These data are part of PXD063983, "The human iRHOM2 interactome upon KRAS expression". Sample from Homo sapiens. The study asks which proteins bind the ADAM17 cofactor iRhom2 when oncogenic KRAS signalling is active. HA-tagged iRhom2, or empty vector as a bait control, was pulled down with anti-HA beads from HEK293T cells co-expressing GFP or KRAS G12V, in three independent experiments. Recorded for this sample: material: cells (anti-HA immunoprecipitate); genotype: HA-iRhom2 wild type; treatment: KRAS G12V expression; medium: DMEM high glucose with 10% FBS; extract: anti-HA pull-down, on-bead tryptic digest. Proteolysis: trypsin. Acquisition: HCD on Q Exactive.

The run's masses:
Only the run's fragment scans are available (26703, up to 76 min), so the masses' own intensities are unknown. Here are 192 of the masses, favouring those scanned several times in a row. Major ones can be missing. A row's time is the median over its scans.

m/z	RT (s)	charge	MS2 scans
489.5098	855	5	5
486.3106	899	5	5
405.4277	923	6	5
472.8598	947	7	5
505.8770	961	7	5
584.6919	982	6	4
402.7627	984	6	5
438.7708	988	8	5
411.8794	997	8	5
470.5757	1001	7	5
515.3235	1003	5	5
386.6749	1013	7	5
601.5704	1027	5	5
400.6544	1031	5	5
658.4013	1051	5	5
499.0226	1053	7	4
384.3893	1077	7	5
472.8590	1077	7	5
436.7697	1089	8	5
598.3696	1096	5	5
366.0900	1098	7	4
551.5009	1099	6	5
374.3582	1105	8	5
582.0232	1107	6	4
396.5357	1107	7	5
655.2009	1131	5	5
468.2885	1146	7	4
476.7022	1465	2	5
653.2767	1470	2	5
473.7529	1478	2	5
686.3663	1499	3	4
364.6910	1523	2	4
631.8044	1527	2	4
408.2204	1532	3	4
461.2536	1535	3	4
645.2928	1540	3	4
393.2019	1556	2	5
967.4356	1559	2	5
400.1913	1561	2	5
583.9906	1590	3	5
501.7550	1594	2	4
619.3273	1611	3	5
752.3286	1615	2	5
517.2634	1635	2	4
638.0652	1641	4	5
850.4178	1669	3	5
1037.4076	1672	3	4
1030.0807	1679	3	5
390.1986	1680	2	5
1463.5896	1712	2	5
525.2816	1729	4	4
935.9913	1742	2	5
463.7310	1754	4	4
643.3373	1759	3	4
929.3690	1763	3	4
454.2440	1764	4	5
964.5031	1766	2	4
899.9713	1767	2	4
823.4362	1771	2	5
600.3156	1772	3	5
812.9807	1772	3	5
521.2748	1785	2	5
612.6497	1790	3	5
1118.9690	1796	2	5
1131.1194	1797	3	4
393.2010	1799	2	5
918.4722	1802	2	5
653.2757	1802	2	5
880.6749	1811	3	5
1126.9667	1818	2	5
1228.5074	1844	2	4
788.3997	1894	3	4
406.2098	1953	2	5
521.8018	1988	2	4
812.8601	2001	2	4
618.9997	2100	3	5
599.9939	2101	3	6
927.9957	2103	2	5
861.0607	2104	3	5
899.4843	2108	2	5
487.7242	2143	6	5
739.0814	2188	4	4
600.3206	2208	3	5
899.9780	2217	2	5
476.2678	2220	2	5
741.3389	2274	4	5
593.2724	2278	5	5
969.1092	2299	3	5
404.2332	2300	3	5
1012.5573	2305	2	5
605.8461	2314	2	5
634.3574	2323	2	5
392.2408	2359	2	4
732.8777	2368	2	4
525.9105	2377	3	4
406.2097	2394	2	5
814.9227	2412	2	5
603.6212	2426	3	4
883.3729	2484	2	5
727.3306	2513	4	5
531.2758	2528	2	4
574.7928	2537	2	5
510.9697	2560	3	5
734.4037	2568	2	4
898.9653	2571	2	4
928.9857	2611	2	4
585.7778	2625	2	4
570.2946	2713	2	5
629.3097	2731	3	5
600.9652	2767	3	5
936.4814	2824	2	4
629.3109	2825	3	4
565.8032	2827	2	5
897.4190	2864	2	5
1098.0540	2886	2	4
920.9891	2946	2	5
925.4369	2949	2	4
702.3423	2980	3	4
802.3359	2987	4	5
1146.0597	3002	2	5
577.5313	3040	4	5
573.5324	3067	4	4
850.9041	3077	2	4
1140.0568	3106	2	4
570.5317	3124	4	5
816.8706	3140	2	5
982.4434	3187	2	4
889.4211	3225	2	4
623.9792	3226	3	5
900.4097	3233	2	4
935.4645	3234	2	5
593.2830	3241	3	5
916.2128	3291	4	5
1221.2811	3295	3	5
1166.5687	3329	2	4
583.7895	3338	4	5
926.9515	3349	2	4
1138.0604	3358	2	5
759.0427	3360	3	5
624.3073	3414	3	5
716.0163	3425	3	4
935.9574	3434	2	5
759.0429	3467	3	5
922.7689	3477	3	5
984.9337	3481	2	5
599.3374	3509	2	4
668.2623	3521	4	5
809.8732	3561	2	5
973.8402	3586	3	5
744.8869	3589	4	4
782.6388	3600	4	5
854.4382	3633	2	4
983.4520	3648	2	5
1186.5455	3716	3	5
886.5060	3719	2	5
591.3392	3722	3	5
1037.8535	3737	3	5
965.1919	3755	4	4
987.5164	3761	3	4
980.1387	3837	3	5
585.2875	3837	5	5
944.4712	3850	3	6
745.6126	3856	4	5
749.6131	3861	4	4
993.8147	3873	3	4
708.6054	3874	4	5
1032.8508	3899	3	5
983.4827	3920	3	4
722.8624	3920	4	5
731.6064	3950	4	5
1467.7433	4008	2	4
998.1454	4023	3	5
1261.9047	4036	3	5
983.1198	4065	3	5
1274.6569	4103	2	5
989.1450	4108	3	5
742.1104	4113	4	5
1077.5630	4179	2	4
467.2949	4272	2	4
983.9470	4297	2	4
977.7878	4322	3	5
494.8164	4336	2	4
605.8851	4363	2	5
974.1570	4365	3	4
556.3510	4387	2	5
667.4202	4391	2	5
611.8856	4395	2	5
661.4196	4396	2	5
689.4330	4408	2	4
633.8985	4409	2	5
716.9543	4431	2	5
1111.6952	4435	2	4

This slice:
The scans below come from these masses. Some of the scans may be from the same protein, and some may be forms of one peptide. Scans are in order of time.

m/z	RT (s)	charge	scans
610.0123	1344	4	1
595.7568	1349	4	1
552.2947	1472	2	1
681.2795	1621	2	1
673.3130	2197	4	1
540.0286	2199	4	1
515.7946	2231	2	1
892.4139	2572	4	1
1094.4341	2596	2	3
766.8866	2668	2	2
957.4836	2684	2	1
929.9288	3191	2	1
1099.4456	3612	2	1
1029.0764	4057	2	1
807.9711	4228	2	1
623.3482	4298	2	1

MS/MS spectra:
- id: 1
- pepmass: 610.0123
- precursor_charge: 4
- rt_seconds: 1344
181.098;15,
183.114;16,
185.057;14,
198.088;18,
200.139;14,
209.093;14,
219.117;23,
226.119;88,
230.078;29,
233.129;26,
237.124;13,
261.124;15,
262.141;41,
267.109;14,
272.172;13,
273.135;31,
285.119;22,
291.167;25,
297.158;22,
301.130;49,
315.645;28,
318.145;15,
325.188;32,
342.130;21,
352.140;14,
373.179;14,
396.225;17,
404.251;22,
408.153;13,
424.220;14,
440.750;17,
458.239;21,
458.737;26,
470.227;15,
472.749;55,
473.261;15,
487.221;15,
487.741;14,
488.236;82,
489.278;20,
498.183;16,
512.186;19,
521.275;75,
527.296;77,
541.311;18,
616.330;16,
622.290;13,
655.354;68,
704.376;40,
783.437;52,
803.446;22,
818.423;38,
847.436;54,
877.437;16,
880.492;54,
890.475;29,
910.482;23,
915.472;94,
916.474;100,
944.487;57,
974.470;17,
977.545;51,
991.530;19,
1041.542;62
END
Candidate: HYC[Carbamidomethyl]GK[Carbamidomethyl]C[Carbamidomethyl]C[Carbamidomethyl]LTYC[Carbamidomethyl]FNKPEDK
Estimated confidence: less likely, 35%
Alternative assignments: other (more likely than not, 65%)
Protein: Ubiquitin-ribosomal protein eS31 fusion protein (RPS27A, P62979), if the peptide is right
Fragment ions: y2 at 262.141; a2 at 273.135; b2 at 301.130; y4-18 at 470.227; y4 at 488.236; b7^2 at 512.186; y5 at 616.330; y7 at 877.437

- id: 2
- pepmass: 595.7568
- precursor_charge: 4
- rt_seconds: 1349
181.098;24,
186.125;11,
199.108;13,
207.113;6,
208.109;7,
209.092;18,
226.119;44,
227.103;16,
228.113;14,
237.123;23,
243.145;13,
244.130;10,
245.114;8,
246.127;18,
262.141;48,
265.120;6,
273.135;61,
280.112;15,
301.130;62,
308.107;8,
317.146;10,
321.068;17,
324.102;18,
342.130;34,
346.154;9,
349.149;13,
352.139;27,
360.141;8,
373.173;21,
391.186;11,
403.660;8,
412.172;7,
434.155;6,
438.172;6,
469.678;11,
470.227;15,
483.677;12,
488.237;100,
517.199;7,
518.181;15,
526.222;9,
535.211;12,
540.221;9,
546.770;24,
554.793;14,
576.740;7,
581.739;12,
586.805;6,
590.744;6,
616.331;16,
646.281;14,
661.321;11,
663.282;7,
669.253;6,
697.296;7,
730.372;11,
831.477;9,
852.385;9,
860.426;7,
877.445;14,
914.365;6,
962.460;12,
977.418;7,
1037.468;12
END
Candidate: HYC[Carbamidomethyl]GKC[Carbamidomethyl]C[Carbamidomethyl]LTYC[Carbamidomethyl]FNKPEDK
Estimated confidence: almost certain, 99%
Protein: Ubiquitin-ribosomal protein eS31 fusion protein (RPS27A, P62979)
Fragment ions: internal-GK at 186.125; internal-PE-28 at 199.108; internal-PE-18 at 209.092; internal-PE at 227.103; internal-TY-28 at 237.123; internal-NK at 243.145; y6^3 at 244.130; y2-17 at 245.114; y2 at 262.141; internal-TY at 265.120; a2 at 273.135; internal-C[Carbamidomethyl]F-28 at 280.112; b2 at 301.130; internal-C[Carbamidomethyl]F at 308.107; internal-C[Carbamidomethyl]C[Carbamidomethyl] at 321.068; internal-YC[Carbamidomethyl] at 324.102; internal-PED at 342.130; internal-C[Carbamidomethyl]GK at 346.154; y3-18 at 373.173; y3 at 391.186; b6^2 at 403.660; internal-C[Carbamidomethyl]C[Carbamidomethyl]L at 434.155; y4-18 at 470.227; b7^2 at 483.677; y4 at 488.237; b4 at 518.181; b8^2 at 540.221; b9-18^2 at 581.739; b9^2 at 590.744; y5 at 616.331; b5 at 646.281; y6 at 730.372; y7-17 at 860.426; y7 at 877.445; y8 at 1037.468

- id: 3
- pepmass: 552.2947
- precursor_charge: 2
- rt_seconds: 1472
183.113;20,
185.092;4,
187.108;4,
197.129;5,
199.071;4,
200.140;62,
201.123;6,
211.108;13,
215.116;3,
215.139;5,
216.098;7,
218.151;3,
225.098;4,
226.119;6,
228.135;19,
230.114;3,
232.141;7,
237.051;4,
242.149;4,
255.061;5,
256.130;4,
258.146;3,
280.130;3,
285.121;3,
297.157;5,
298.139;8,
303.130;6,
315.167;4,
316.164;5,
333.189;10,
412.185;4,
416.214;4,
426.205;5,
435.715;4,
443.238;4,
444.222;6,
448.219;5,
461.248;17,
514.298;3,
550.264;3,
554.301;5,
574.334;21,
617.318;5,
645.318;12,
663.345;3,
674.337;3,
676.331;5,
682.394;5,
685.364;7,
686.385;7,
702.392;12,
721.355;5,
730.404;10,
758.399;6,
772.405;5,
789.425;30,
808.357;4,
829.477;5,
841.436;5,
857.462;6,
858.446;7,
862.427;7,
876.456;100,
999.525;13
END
Candidate: NLSSQLQTGR
Estimated confidence: almost certain, 99%
Protein: Midasin (MDN1, Q9NU22)
Fragment ions: internal-LS-18 at 183.113; a2 at 200.140; internal-LS at 201.123; b2-17 at 211.108; y2-17 at 215.116; internal-SQ at 216.098; b2 at 228.135; internal-QT at 230.114; y2 at 232.141; internal-QL at 242.149; internal-SSQ-18 at 285.121; b3-18 at 297.157; b3-17 at 298.139; internal-SSQ at 303.130; b3 at 315.167; y3-17 at 316.164; y3 at 333.189; internal-LSSQ at 416.214; y4-18 at 443.238; y4-17 at 444.222; y4 at 461.248; y5 at 574.334; y6-17 at 685.364; y6 at 702.392; y7-17 at 772.405; y7 at 789.425; y8-18 at 858.446; y8 at 876.456

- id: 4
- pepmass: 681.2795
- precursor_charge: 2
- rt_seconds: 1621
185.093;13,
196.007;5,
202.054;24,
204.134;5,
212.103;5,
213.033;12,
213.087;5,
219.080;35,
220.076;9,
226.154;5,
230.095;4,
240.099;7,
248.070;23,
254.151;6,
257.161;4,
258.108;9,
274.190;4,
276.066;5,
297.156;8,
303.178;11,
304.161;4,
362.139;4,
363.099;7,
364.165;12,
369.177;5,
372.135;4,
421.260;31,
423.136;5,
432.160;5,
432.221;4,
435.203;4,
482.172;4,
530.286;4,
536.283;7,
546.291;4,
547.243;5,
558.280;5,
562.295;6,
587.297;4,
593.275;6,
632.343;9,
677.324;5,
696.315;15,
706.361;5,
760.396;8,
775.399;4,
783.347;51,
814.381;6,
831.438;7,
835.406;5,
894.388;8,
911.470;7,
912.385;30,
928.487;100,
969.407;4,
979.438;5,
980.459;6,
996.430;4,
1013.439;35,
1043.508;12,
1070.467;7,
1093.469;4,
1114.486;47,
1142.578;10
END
Candidate: SC[Carbamidomethyl]TTESC[Carbamidomethyl]DFVR
Estimated confidence: almost certain, 99%
Protein: Carnitine O-palmitoyltransferase 1, liver isoform (CPT1A, P50416)
Fragment ions: a2 at 220.076; b2 at 248.070; y2-17 at 257.161; y2 at 274.190; internal-SC[Carbamidomethyl]D at 363.099; y3 at 421.260; internal-C[Carbamidomethyl]DF at 423.136; b4-18 at 432.160; y4 at 536.283; y5 at 696.315; y6 at 783.347; y7-18 at 894.388; y7 at 912.385; y8 at 1013.439; y9 at 1114.486
Likely also present: AM[Oxidation]VDPAQTVEQR, charge 2, m/z 680.83; its peaks: b2 at 219.080; y2 at 303.178; y3 at 432.221; y6 at 760.396; y7 at 831.438; y8 at 928.487; y9 at 1043.508; y10 at 1142.578

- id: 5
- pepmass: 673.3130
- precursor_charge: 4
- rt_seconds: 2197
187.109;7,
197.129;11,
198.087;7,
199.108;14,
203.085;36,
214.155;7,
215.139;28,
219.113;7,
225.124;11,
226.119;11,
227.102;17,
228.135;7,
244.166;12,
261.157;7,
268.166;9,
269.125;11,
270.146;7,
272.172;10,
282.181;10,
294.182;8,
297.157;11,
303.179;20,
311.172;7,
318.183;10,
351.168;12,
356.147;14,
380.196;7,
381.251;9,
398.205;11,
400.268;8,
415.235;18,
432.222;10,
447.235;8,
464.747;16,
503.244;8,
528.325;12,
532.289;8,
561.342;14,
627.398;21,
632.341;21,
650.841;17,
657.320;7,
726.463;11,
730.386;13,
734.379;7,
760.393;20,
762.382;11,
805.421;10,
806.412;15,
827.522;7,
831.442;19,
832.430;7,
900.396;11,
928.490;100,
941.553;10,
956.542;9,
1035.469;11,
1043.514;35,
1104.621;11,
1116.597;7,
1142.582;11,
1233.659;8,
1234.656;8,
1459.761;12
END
Candidate: SC[Carbamidomethyl]TTESC[Carbamidomethyl]DFVRAMVDPAQTVEQR isolated at M+3
Estimated confidence: highly likely, 90%
Protein: Carnitine O-palmitoyltransferase 1, liver isoform (CPT1A, P50416)
Fragment ions: internal-PAQ at 297.157; y2 at 303.179; internal-PAQT at 398.205; y3 at 432.222; y8^2 at 464.747; y5 at 632.341; y6 at 760.393; y7 at 831.442; y8 at 928.490; y9 at 1043.514; y10 at 1142.582

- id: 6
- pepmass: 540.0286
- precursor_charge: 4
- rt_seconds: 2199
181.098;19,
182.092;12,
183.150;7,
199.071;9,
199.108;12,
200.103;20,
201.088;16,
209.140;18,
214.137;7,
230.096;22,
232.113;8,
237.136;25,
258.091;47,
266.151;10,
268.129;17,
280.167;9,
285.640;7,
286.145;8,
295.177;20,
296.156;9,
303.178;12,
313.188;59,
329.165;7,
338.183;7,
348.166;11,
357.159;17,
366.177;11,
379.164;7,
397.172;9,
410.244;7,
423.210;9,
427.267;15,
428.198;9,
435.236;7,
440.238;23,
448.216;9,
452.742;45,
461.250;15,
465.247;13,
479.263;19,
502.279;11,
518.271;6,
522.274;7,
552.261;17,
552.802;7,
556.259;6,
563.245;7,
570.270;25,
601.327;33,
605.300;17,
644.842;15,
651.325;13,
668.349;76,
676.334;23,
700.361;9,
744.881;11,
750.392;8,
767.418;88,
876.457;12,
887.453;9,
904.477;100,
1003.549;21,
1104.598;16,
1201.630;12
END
Candidate: QALPC[Carbamidomethyl]VAESPTVHVEVHQR
Estimated confidence: almost certain, 99%
Protein: Pachytene checkpoint protein 2 homolog (TRIP13, Q15645)
Fragment ions: internal-PT-18 at 181.098; b2-18 at 182.092; internal-PT at 199.108; b2 at 200.103; internal-AE at 201.088; internal-VH-28 at 209.140; internal-PC[Carbamidomethyl]-28 at 230.096; internal-VH at 237.136; internal-PC[Carbamidomethyl] at 258.091; b3-18 at 295.177; y2 at 303.178; b3 at 313.188; internal-TVH at 338.183; internal-HVE-18 at 348.166; internal-PC[Carbamidomethyl]V at 357.159; internal-HVE at 366.177; b4 at 410.244; y3-17 at 423.210; internal-PC[Carbamidomethyl]VA at 428.198; internal-PTVH at 435.236; y3 at 440.238; y7^2 at 452.742; internal-VHVE at 465.247; y8^2 at 502.279; y4-17 at 522.274; b5-18 at 552.261; y9^2 at 552.802; b5 at 570.270; y10^2 at 601.327; y11^2 at 644.842; b6-18 at 651.325; y5 at 668.349; y12-18^2 at 700.361; y13^2 at 744.881; y6-17 at 750.392; y6 at 767.418; y7-17 at 887.453; y7 at 904.477; y8 at 1003.549; y9 at 1104.598

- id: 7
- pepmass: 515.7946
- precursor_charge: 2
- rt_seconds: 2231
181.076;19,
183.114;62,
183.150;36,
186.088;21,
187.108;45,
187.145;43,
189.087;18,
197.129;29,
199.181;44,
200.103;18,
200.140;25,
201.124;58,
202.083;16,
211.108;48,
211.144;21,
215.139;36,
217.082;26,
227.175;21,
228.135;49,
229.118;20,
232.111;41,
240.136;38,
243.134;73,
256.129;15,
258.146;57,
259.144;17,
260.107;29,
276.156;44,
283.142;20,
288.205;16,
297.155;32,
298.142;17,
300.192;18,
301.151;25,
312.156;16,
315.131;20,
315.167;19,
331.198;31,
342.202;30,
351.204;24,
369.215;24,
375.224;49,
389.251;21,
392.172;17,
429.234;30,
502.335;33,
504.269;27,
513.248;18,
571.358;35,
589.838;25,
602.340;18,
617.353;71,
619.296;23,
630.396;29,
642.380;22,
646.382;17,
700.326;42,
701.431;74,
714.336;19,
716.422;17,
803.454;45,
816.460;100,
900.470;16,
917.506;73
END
Candidate: LNSVLEVEK
Estimated confidence: almost certain, 99%
Protein: Midasin (MDN1, Q9NU22)
Fragment ions: a2 at 200.140; b2-17 at 211.108; b2 at 228.135; y2-18 at 258.146; y2 at 276.156; internal-NSV-18 at 283.142; b3-18 at 297.155; b3-17 at 298.142; internal-SVL at 300.192; internal-NSV at 301.151; b3 at 315.167; internal-VLE at 342.202; y3 at 375.224; internal-SVLE at 429.234; y4 at 504.269; y5 at 617.353; y6 at 716.422; y7 at 803.454; y8-17 at 900.470

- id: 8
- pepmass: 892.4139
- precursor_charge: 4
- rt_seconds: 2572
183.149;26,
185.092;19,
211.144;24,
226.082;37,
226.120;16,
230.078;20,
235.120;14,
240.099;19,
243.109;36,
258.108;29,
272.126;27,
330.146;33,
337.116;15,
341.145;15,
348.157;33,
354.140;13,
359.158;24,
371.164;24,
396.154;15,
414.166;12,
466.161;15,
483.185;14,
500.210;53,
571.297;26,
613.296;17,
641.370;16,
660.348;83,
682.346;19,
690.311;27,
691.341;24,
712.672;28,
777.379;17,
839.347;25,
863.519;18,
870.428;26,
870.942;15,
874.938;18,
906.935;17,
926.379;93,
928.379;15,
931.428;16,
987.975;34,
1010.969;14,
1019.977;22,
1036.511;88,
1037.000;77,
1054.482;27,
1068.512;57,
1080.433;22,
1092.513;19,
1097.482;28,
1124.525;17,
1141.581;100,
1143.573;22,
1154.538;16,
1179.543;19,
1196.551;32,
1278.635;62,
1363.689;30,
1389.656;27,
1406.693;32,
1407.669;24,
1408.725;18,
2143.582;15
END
Candidate: NQQEIPSYLNDEPPEGSM[Oxidation]KDHPQQQPGMLSR
Estimated confidence: highly likely, 90%
Protein: Transmembrane protein 263 (TMEM263, Q8WUH6)
Fragment ions: b2-17 at 226.082; b2 at 243.109; internal-PSY-18 at 330.146; internal-PSY at 348.157; b3-17 at 354.140; b3 at 371.164; b4-17 at 483.185; b4 at 500.210; y10^2 at 571.297; b5 at 613.296; y6 at 660.348; internal-PSYLND at 690.311; y19^3 at 712.672; y16^2 at 906.935; y18-64^2 at 987.975; y18-18^2 at 1010.969; y18^2 at 1019.977; y19-64^2 at 1036.511; y19^2 at 1068.512; y20-17^2 at 1124.525; y10 at 1141.581; y11 at 1278.635

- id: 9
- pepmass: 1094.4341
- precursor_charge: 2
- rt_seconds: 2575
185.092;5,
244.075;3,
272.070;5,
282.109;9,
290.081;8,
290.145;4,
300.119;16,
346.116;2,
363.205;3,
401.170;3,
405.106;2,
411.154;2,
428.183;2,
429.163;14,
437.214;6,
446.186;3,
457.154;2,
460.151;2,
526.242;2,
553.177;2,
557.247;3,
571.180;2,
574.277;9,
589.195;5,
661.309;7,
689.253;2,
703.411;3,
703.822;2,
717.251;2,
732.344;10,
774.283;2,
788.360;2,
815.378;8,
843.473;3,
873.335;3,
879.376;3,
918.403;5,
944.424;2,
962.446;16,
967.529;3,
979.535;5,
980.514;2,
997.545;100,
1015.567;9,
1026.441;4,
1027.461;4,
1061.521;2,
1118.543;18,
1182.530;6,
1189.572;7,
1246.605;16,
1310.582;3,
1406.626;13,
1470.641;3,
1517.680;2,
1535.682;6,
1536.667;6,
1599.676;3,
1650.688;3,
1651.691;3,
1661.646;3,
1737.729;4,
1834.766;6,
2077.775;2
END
Candidate: EC[Carbamidomethyl]PSDEC[Carbamidomethyl]GAGVFM[Oxidation]ASHFDR
Estimated confidence: almost certain, 99%
Protein: Ubiquitin-ribosomal protein eS31 fusion protein (RPS27A, P62979)
Fragment ions: b2-18 at 272.070; b2 at 290.081; y2 at 290.145; y3 at 437.214; y4-17 at 557.247; b5-18 at 571.180; y4 at 574.277; b5 at 589.195; y5 at 661.309; y6 at 732.344; y7-64 at 815.378; y7 at 879.376; y8-64 at 962.446; y8 at 1026.441; y9-64 at 1061.521; y10-64 at 1118.543; y10 at 1182.530; y11-64 at 1189.572; y12-64 at 1246.605; y12 at 1310.582; y13-64 at 1406.626; y13 at 1470.641; y14-64 at 1535.682; y14 at 1599.676; y16-64 at 1737.729

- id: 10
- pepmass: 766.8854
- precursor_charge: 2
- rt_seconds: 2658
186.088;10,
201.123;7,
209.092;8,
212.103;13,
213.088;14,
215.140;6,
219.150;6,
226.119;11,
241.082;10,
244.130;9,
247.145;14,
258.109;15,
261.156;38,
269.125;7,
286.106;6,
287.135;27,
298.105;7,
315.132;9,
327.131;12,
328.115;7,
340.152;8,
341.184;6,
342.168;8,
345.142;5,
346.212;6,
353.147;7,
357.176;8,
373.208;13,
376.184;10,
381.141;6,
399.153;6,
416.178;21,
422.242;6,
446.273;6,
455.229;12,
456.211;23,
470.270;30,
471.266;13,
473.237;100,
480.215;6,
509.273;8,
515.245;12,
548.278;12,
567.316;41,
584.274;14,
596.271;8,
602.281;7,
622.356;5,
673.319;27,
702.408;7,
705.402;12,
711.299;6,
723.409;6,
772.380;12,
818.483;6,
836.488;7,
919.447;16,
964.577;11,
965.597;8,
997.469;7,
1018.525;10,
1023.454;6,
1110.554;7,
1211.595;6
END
Candidate: TGQEVVFVAEPDNK
Estimated confidence: almost certain, 99%
Protein: Dolichyl-diphosphooligosaccharide--protein glycosyltransferase subunit 2 (RPN2, P04844)
Fragment ions: internal-GQ at 186.088; internal-PD at 213.088; internal-VF-28 at 219.150; y2-17 at 244.130; internal-VF at 247.145; internal-QE at 258.109; y2 at 261.156; b3-18 at 269.125; b3 at 287.135; internal-GQE at 315.132; internal-PDN at 327.131; internal-VVF at 346.212; internal-QEV at 357.176; y3 at 376.184; b4-17 at 399.153; b4 at 416.178; y4-18 at 455.229; y4-17 at 456.211; y4 at 473.237; b5 at 515.245; y5-18 at 584.274; y5 at 602.281; y6 at 673.319; y7 at 772.380; y8 at 919.447; y9 at 1018.525

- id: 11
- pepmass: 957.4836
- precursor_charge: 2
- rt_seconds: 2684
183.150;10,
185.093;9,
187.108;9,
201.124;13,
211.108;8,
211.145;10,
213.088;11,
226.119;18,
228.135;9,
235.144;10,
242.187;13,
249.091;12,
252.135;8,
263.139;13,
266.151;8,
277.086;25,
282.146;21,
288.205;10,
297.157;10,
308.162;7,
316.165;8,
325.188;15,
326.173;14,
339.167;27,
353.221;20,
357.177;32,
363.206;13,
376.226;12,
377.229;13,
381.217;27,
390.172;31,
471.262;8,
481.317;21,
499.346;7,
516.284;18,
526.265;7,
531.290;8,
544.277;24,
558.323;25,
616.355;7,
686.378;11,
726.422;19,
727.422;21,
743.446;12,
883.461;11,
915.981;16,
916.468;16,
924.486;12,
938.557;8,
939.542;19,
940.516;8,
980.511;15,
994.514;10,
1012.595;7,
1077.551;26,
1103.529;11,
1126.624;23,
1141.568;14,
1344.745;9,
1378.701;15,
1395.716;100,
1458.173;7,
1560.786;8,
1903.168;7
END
Candidate: unassigned

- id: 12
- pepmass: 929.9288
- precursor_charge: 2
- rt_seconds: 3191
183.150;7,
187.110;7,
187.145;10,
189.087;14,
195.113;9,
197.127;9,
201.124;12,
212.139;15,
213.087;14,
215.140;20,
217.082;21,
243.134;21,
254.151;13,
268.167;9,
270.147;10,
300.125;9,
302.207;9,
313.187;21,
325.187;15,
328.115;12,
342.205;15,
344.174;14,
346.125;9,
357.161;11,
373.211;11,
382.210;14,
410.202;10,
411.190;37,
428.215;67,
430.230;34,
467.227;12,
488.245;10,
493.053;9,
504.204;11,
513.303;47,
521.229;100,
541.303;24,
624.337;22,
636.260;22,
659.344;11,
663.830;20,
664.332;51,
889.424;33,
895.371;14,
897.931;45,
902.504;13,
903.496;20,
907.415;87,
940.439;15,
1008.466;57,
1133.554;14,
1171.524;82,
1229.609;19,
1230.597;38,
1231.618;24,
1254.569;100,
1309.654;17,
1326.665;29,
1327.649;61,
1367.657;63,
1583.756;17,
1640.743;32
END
Candidate: [Delta:H(2)C(2)]-KGTDIM[Oxidation]YTGTLDC[Carbamidomethyl]WR
Estimated confidence: more likely than not, 75%
Alternative assignments: other (less likely, 25%)
Protein: ADP/ATP translocase 2 (SLC25A5, P05141), if the peptide is right
Fragment ions: b2-17 at 195.113; b2 at 212.139; b3 at 313.187; y2-17 at 344.174; internal-TGTL at 373.211; b4-18 at 410.202; b4-17 at 411.190; b4 at 428.215; y3-17 at 504.204; a5 at 513.303; y3 at 521.229; b5 at 541.303; b6-64 at 624.337; y4 at 636.260; precursor-64^2 at 897.931; y7 at 907.415; y8 at 1008.466; y9 at 1171.524; y10-64 at 1254.569; y14-64 at 1640.743

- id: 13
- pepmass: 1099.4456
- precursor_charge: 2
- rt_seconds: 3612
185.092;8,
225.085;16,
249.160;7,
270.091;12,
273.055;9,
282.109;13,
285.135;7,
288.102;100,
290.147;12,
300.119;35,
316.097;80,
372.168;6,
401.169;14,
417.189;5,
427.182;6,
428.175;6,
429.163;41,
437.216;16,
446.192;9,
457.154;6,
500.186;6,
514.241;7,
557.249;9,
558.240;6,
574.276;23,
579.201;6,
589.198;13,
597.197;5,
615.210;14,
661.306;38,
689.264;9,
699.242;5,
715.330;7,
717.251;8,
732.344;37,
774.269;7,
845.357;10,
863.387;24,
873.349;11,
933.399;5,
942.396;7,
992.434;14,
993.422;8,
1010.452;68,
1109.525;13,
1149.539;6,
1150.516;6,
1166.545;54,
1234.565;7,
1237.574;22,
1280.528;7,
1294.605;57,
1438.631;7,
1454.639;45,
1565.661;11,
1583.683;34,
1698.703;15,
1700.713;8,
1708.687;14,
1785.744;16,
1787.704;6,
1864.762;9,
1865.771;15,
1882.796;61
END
Relative to scan 9, the neutral mass is about 10.02 Da heavier. Shared peaks include that scan's y2, y3, y4, y5 and y6.
Candidate: [Delta:H(2)C(2)]-EC[Carbamidomethyl]PSDEC[Carbamidomethyl]GAGVFMASHFDR
Estimated confidence: highly likely, 90%
Protein: Ubiquitin-ribosomal protein eS31 fusion protein (RPS27A, P62979)
Fragment ions: internal-PS at 185.092; internal-PSD-18 at 282.109; internal-HF at 285.135; a2 at 288.102; y2 at 290.147; internal-PSD at 300.119; b2 at 316.097; internal-SHF at 372.168; internal-PSDE at 429.163; y3 at 437.216; b4 at 500.186; y4-17 at 557.249; y4 at 574.276; internal-PSDEC[Carbamidomethyl] at 589.198; b5-18 at 597.197; b5 at 615.210; y5 at 661.306; y6 at 732.344; y7 at 863.387; y8-17 at 993.422; y8 at 1010.452; y9 at 1109.525; y10 at 1166.545; y11 at 1237.574; y12 at 1294.605; y13 at 1454.639; y14-18 at 1565.661; y14 at 1583.683; y15 at 1698.703; y16 at 1785.744; y17-17 at 1865.771; y17 at 1882.796

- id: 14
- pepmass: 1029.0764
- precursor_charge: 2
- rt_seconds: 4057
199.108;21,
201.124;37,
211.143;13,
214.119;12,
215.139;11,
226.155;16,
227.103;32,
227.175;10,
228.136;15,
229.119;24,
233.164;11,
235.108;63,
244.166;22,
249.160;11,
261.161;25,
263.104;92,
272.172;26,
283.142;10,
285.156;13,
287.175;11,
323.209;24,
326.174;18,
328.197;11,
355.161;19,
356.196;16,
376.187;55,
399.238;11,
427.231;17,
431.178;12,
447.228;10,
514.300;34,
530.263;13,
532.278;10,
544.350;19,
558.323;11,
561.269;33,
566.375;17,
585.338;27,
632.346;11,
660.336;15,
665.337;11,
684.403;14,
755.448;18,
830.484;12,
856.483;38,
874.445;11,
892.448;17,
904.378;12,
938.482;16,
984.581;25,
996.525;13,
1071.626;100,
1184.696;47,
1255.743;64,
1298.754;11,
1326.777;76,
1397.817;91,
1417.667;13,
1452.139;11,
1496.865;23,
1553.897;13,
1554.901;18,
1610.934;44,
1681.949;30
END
Candidate: DFLAGGVAAAISKTAVAPIER
Estimated confidence: almost certain, 99%
Protein: ADP/ATP translocase 2 (SLC25A5, P05141)
Fragment ions: internal-IS at 201.124; internal-PI at 211.143; internal-GGV at 214.119; internal-GVA at 228.136; internal-FL-28 at 233.164; a2 at 235.108; internal-FL at 261.161; b2 at 263.104; internal-AGGV at 285.156; b3 at 376.187; y3-18 at 399.238; b4 at 447.228; y4 at 514.300; b6 at 561.269; y5 at 585.338; a7 at 632.346; b7 at 660.336; y6 at 684.403; y7 at 755.448; y8 at 856.483; y9 at 984.581; y10 at 1071.626; y11 at 1184.696; y12 at 1255.743; y13 at 1326.777; y14 at 1397.817; y15 at 1496.865; y16 at 1553.897; y16 13C at 1554.901; y17 at 1610.934; y18 at 1681.949

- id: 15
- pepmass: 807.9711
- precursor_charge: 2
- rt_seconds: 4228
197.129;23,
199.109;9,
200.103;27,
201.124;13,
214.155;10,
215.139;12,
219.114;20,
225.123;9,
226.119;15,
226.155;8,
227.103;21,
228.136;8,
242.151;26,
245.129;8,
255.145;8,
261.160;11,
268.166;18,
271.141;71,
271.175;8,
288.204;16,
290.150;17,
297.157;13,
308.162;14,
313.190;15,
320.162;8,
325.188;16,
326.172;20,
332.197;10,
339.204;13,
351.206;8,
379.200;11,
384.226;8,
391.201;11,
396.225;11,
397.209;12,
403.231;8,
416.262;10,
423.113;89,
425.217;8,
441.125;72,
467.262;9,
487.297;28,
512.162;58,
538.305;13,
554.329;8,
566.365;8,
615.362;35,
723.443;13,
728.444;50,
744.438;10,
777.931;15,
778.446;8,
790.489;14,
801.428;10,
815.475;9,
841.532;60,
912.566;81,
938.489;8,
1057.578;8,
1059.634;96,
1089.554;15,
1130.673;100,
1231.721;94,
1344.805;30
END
Candidate: AAQLTAFALLQAQLR
Estimated confidence: almost certain, 99%
Protein: Protein NCBP2AS2 (NCBP2AS2, Q69YL0)
Fragment ions: internal-LT-18 at 197.129; internal-AQ at 200.103; internal-QL-28 at 214.155; internal-LT at 215.139; internal-AF at 219.114; internal-QL at 242.151; b3 at 271.141; y2-17 at 271.175; y2 at 288.204; internal-AFA at 290.150; internal-AQL at 313.190; internal-TAF at 320.162; internal-FAL at 332.197; b4 at 384.226; internal-TAFA at 391.201; y3 at 416.262; b5-18 at 467.262; y4 at 487.297; b6-18 at 538.305; y5 at 615.362; y6 at 728.444; y7 at 841.532; y8 at 912.566; y9 at 1059.634; y10 at 1130.673; y11 at 1231.721; y12 at 1344.805

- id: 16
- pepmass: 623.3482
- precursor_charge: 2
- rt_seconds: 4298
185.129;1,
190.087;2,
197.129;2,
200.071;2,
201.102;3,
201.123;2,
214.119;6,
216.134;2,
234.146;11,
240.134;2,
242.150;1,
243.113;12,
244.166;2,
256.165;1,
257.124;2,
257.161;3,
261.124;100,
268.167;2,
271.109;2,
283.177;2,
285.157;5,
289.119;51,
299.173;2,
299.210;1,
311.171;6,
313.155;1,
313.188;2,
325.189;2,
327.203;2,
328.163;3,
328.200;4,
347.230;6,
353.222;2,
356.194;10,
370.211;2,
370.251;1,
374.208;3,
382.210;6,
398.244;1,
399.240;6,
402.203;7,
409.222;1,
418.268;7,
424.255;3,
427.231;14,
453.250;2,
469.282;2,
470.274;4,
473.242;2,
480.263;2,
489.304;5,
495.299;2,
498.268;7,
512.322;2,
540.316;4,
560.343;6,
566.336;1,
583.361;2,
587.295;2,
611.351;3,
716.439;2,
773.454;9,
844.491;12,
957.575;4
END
Candidate: [Delta:H(2)C(2)]-DFLAGGVAAAISK
Estimated confidence: highly likely, 85%
Alternative assignments: other (less likely, 15%)
Protein: ADP/ATP translocase 2 (SLC25A5, P05141)
Fragment ions: internal-LA at 185.129; internal-IS at 201.123; internal-GGV at 214.119; y2-18 at 216.134; y2 at 234.146; internal-LAG at 242.150; internal-AAI at 256.165; a2 at 261.124; b2-18 at 271.109; internal-AGGV at 285.157; b2 at 289.119; internal-LAGG at 299.173; internal-VAAA at 313.188; internal-AAAI at 327.203; y3 at 347.230; a3 at 374.208; b3 at 402.203; y4 at 418.268; b4 at 473.242; y5 at 489.304; y6 at 560.343; y8 at 716.439; y9 at 773.454; y10 at 844.491; y11 at 957.575

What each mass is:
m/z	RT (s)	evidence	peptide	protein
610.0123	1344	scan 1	HYC[Carbamidomethyl]GK[Carbamidomethyl]C[Carbamidomethyl]C[Carbamidomethyl]LTYC[Carbamidomethyl]FNKPEDK (only a guess)	RPS27A, if the peptide is right
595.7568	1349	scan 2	HYC[Carbamidomethyl]GKC[Carbamidomethyl]C[Carbamidomethyl]LTYC[Carbamidomethyl]FNKPEDK	RPS27A
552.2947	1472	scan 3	NLSSQLQTGR	MDN1
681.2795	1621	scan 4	SC[Carbamidomethyl]TTESC[Carbamidomethyl]DFVR	CPT1A
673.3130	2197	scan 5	SC[Carbamidomethyl]TTESC[Carbamidomethyl]DFVRAMVDPAQTVEQR isolated at M+3	CPT1A
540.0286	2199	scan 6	QALPC[Carbamidomethyl]VAESPTVHVEVHQR	TRIP13
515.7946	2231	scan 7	LNSVLEVEK	MDN1
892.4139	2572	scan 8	NQQEIPSYLNDEPPEGSM[Oxidation]KDHPQQQPGMLSR	TMEM263
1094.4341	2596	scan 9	EC[Carbamidomethyl]PSDEC[Carbamidomethyl]GAGVFM[Oxidation]ASHFDR	RPS27A
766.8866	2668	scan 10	TGQEVVFVAEPDNK	RPN2
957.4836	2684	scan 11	unassigned	-
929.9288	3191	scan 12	[Delta:H(2)C(2)]-KGTDIM[Oxidation]YTGTLDC[Carbamidomethyl]WR (uncertain)	SLC25A5, if the peptide is right
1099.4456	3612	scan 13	[Delta:H(2)C(2)]-EC[Carbamidomethyl]PSDEC[Carbamidomethyl]GAGVFMASHFDR	RPS27A
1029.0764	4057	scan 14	DFLAGGVAAAISKTAVAPIER	SLC25A5
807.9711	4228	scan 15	AAQLTAFALLQAQLR	NCBP2AS2
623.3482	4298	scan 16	[Delta:H(2)C(2)]-DFLAGGVAAAISK	SLC25A5

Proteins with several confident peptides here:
- Scans 2, 9 and 13: 2 peptides of Ubiquitin-ribosomal protein eS31 fusion protein (RPS27A, P62979). These scans cover residues 120-156 of its 156 residues. Scan 1 may belong here too.
- Scans 3 and 7: 2 peptides of Midasin (MDN1, Q9NU22). These scans cover residues 1481-1489 and 3269-3278 of its 5596 residues.
- Scans 4 and 5: 2 peptides of Carnitine O-palmitoyltransferase 1, liver isoform (CPT1A, P50416). These scans cover residues 607-629 of its 773 residues.
- Scans 14 and 16: 2 peptides of ADP/ATP translocase 2 (SLC25A5, P05141). These scans cover residues 11-31 of its 298 residues. Scan 12 may belong here too.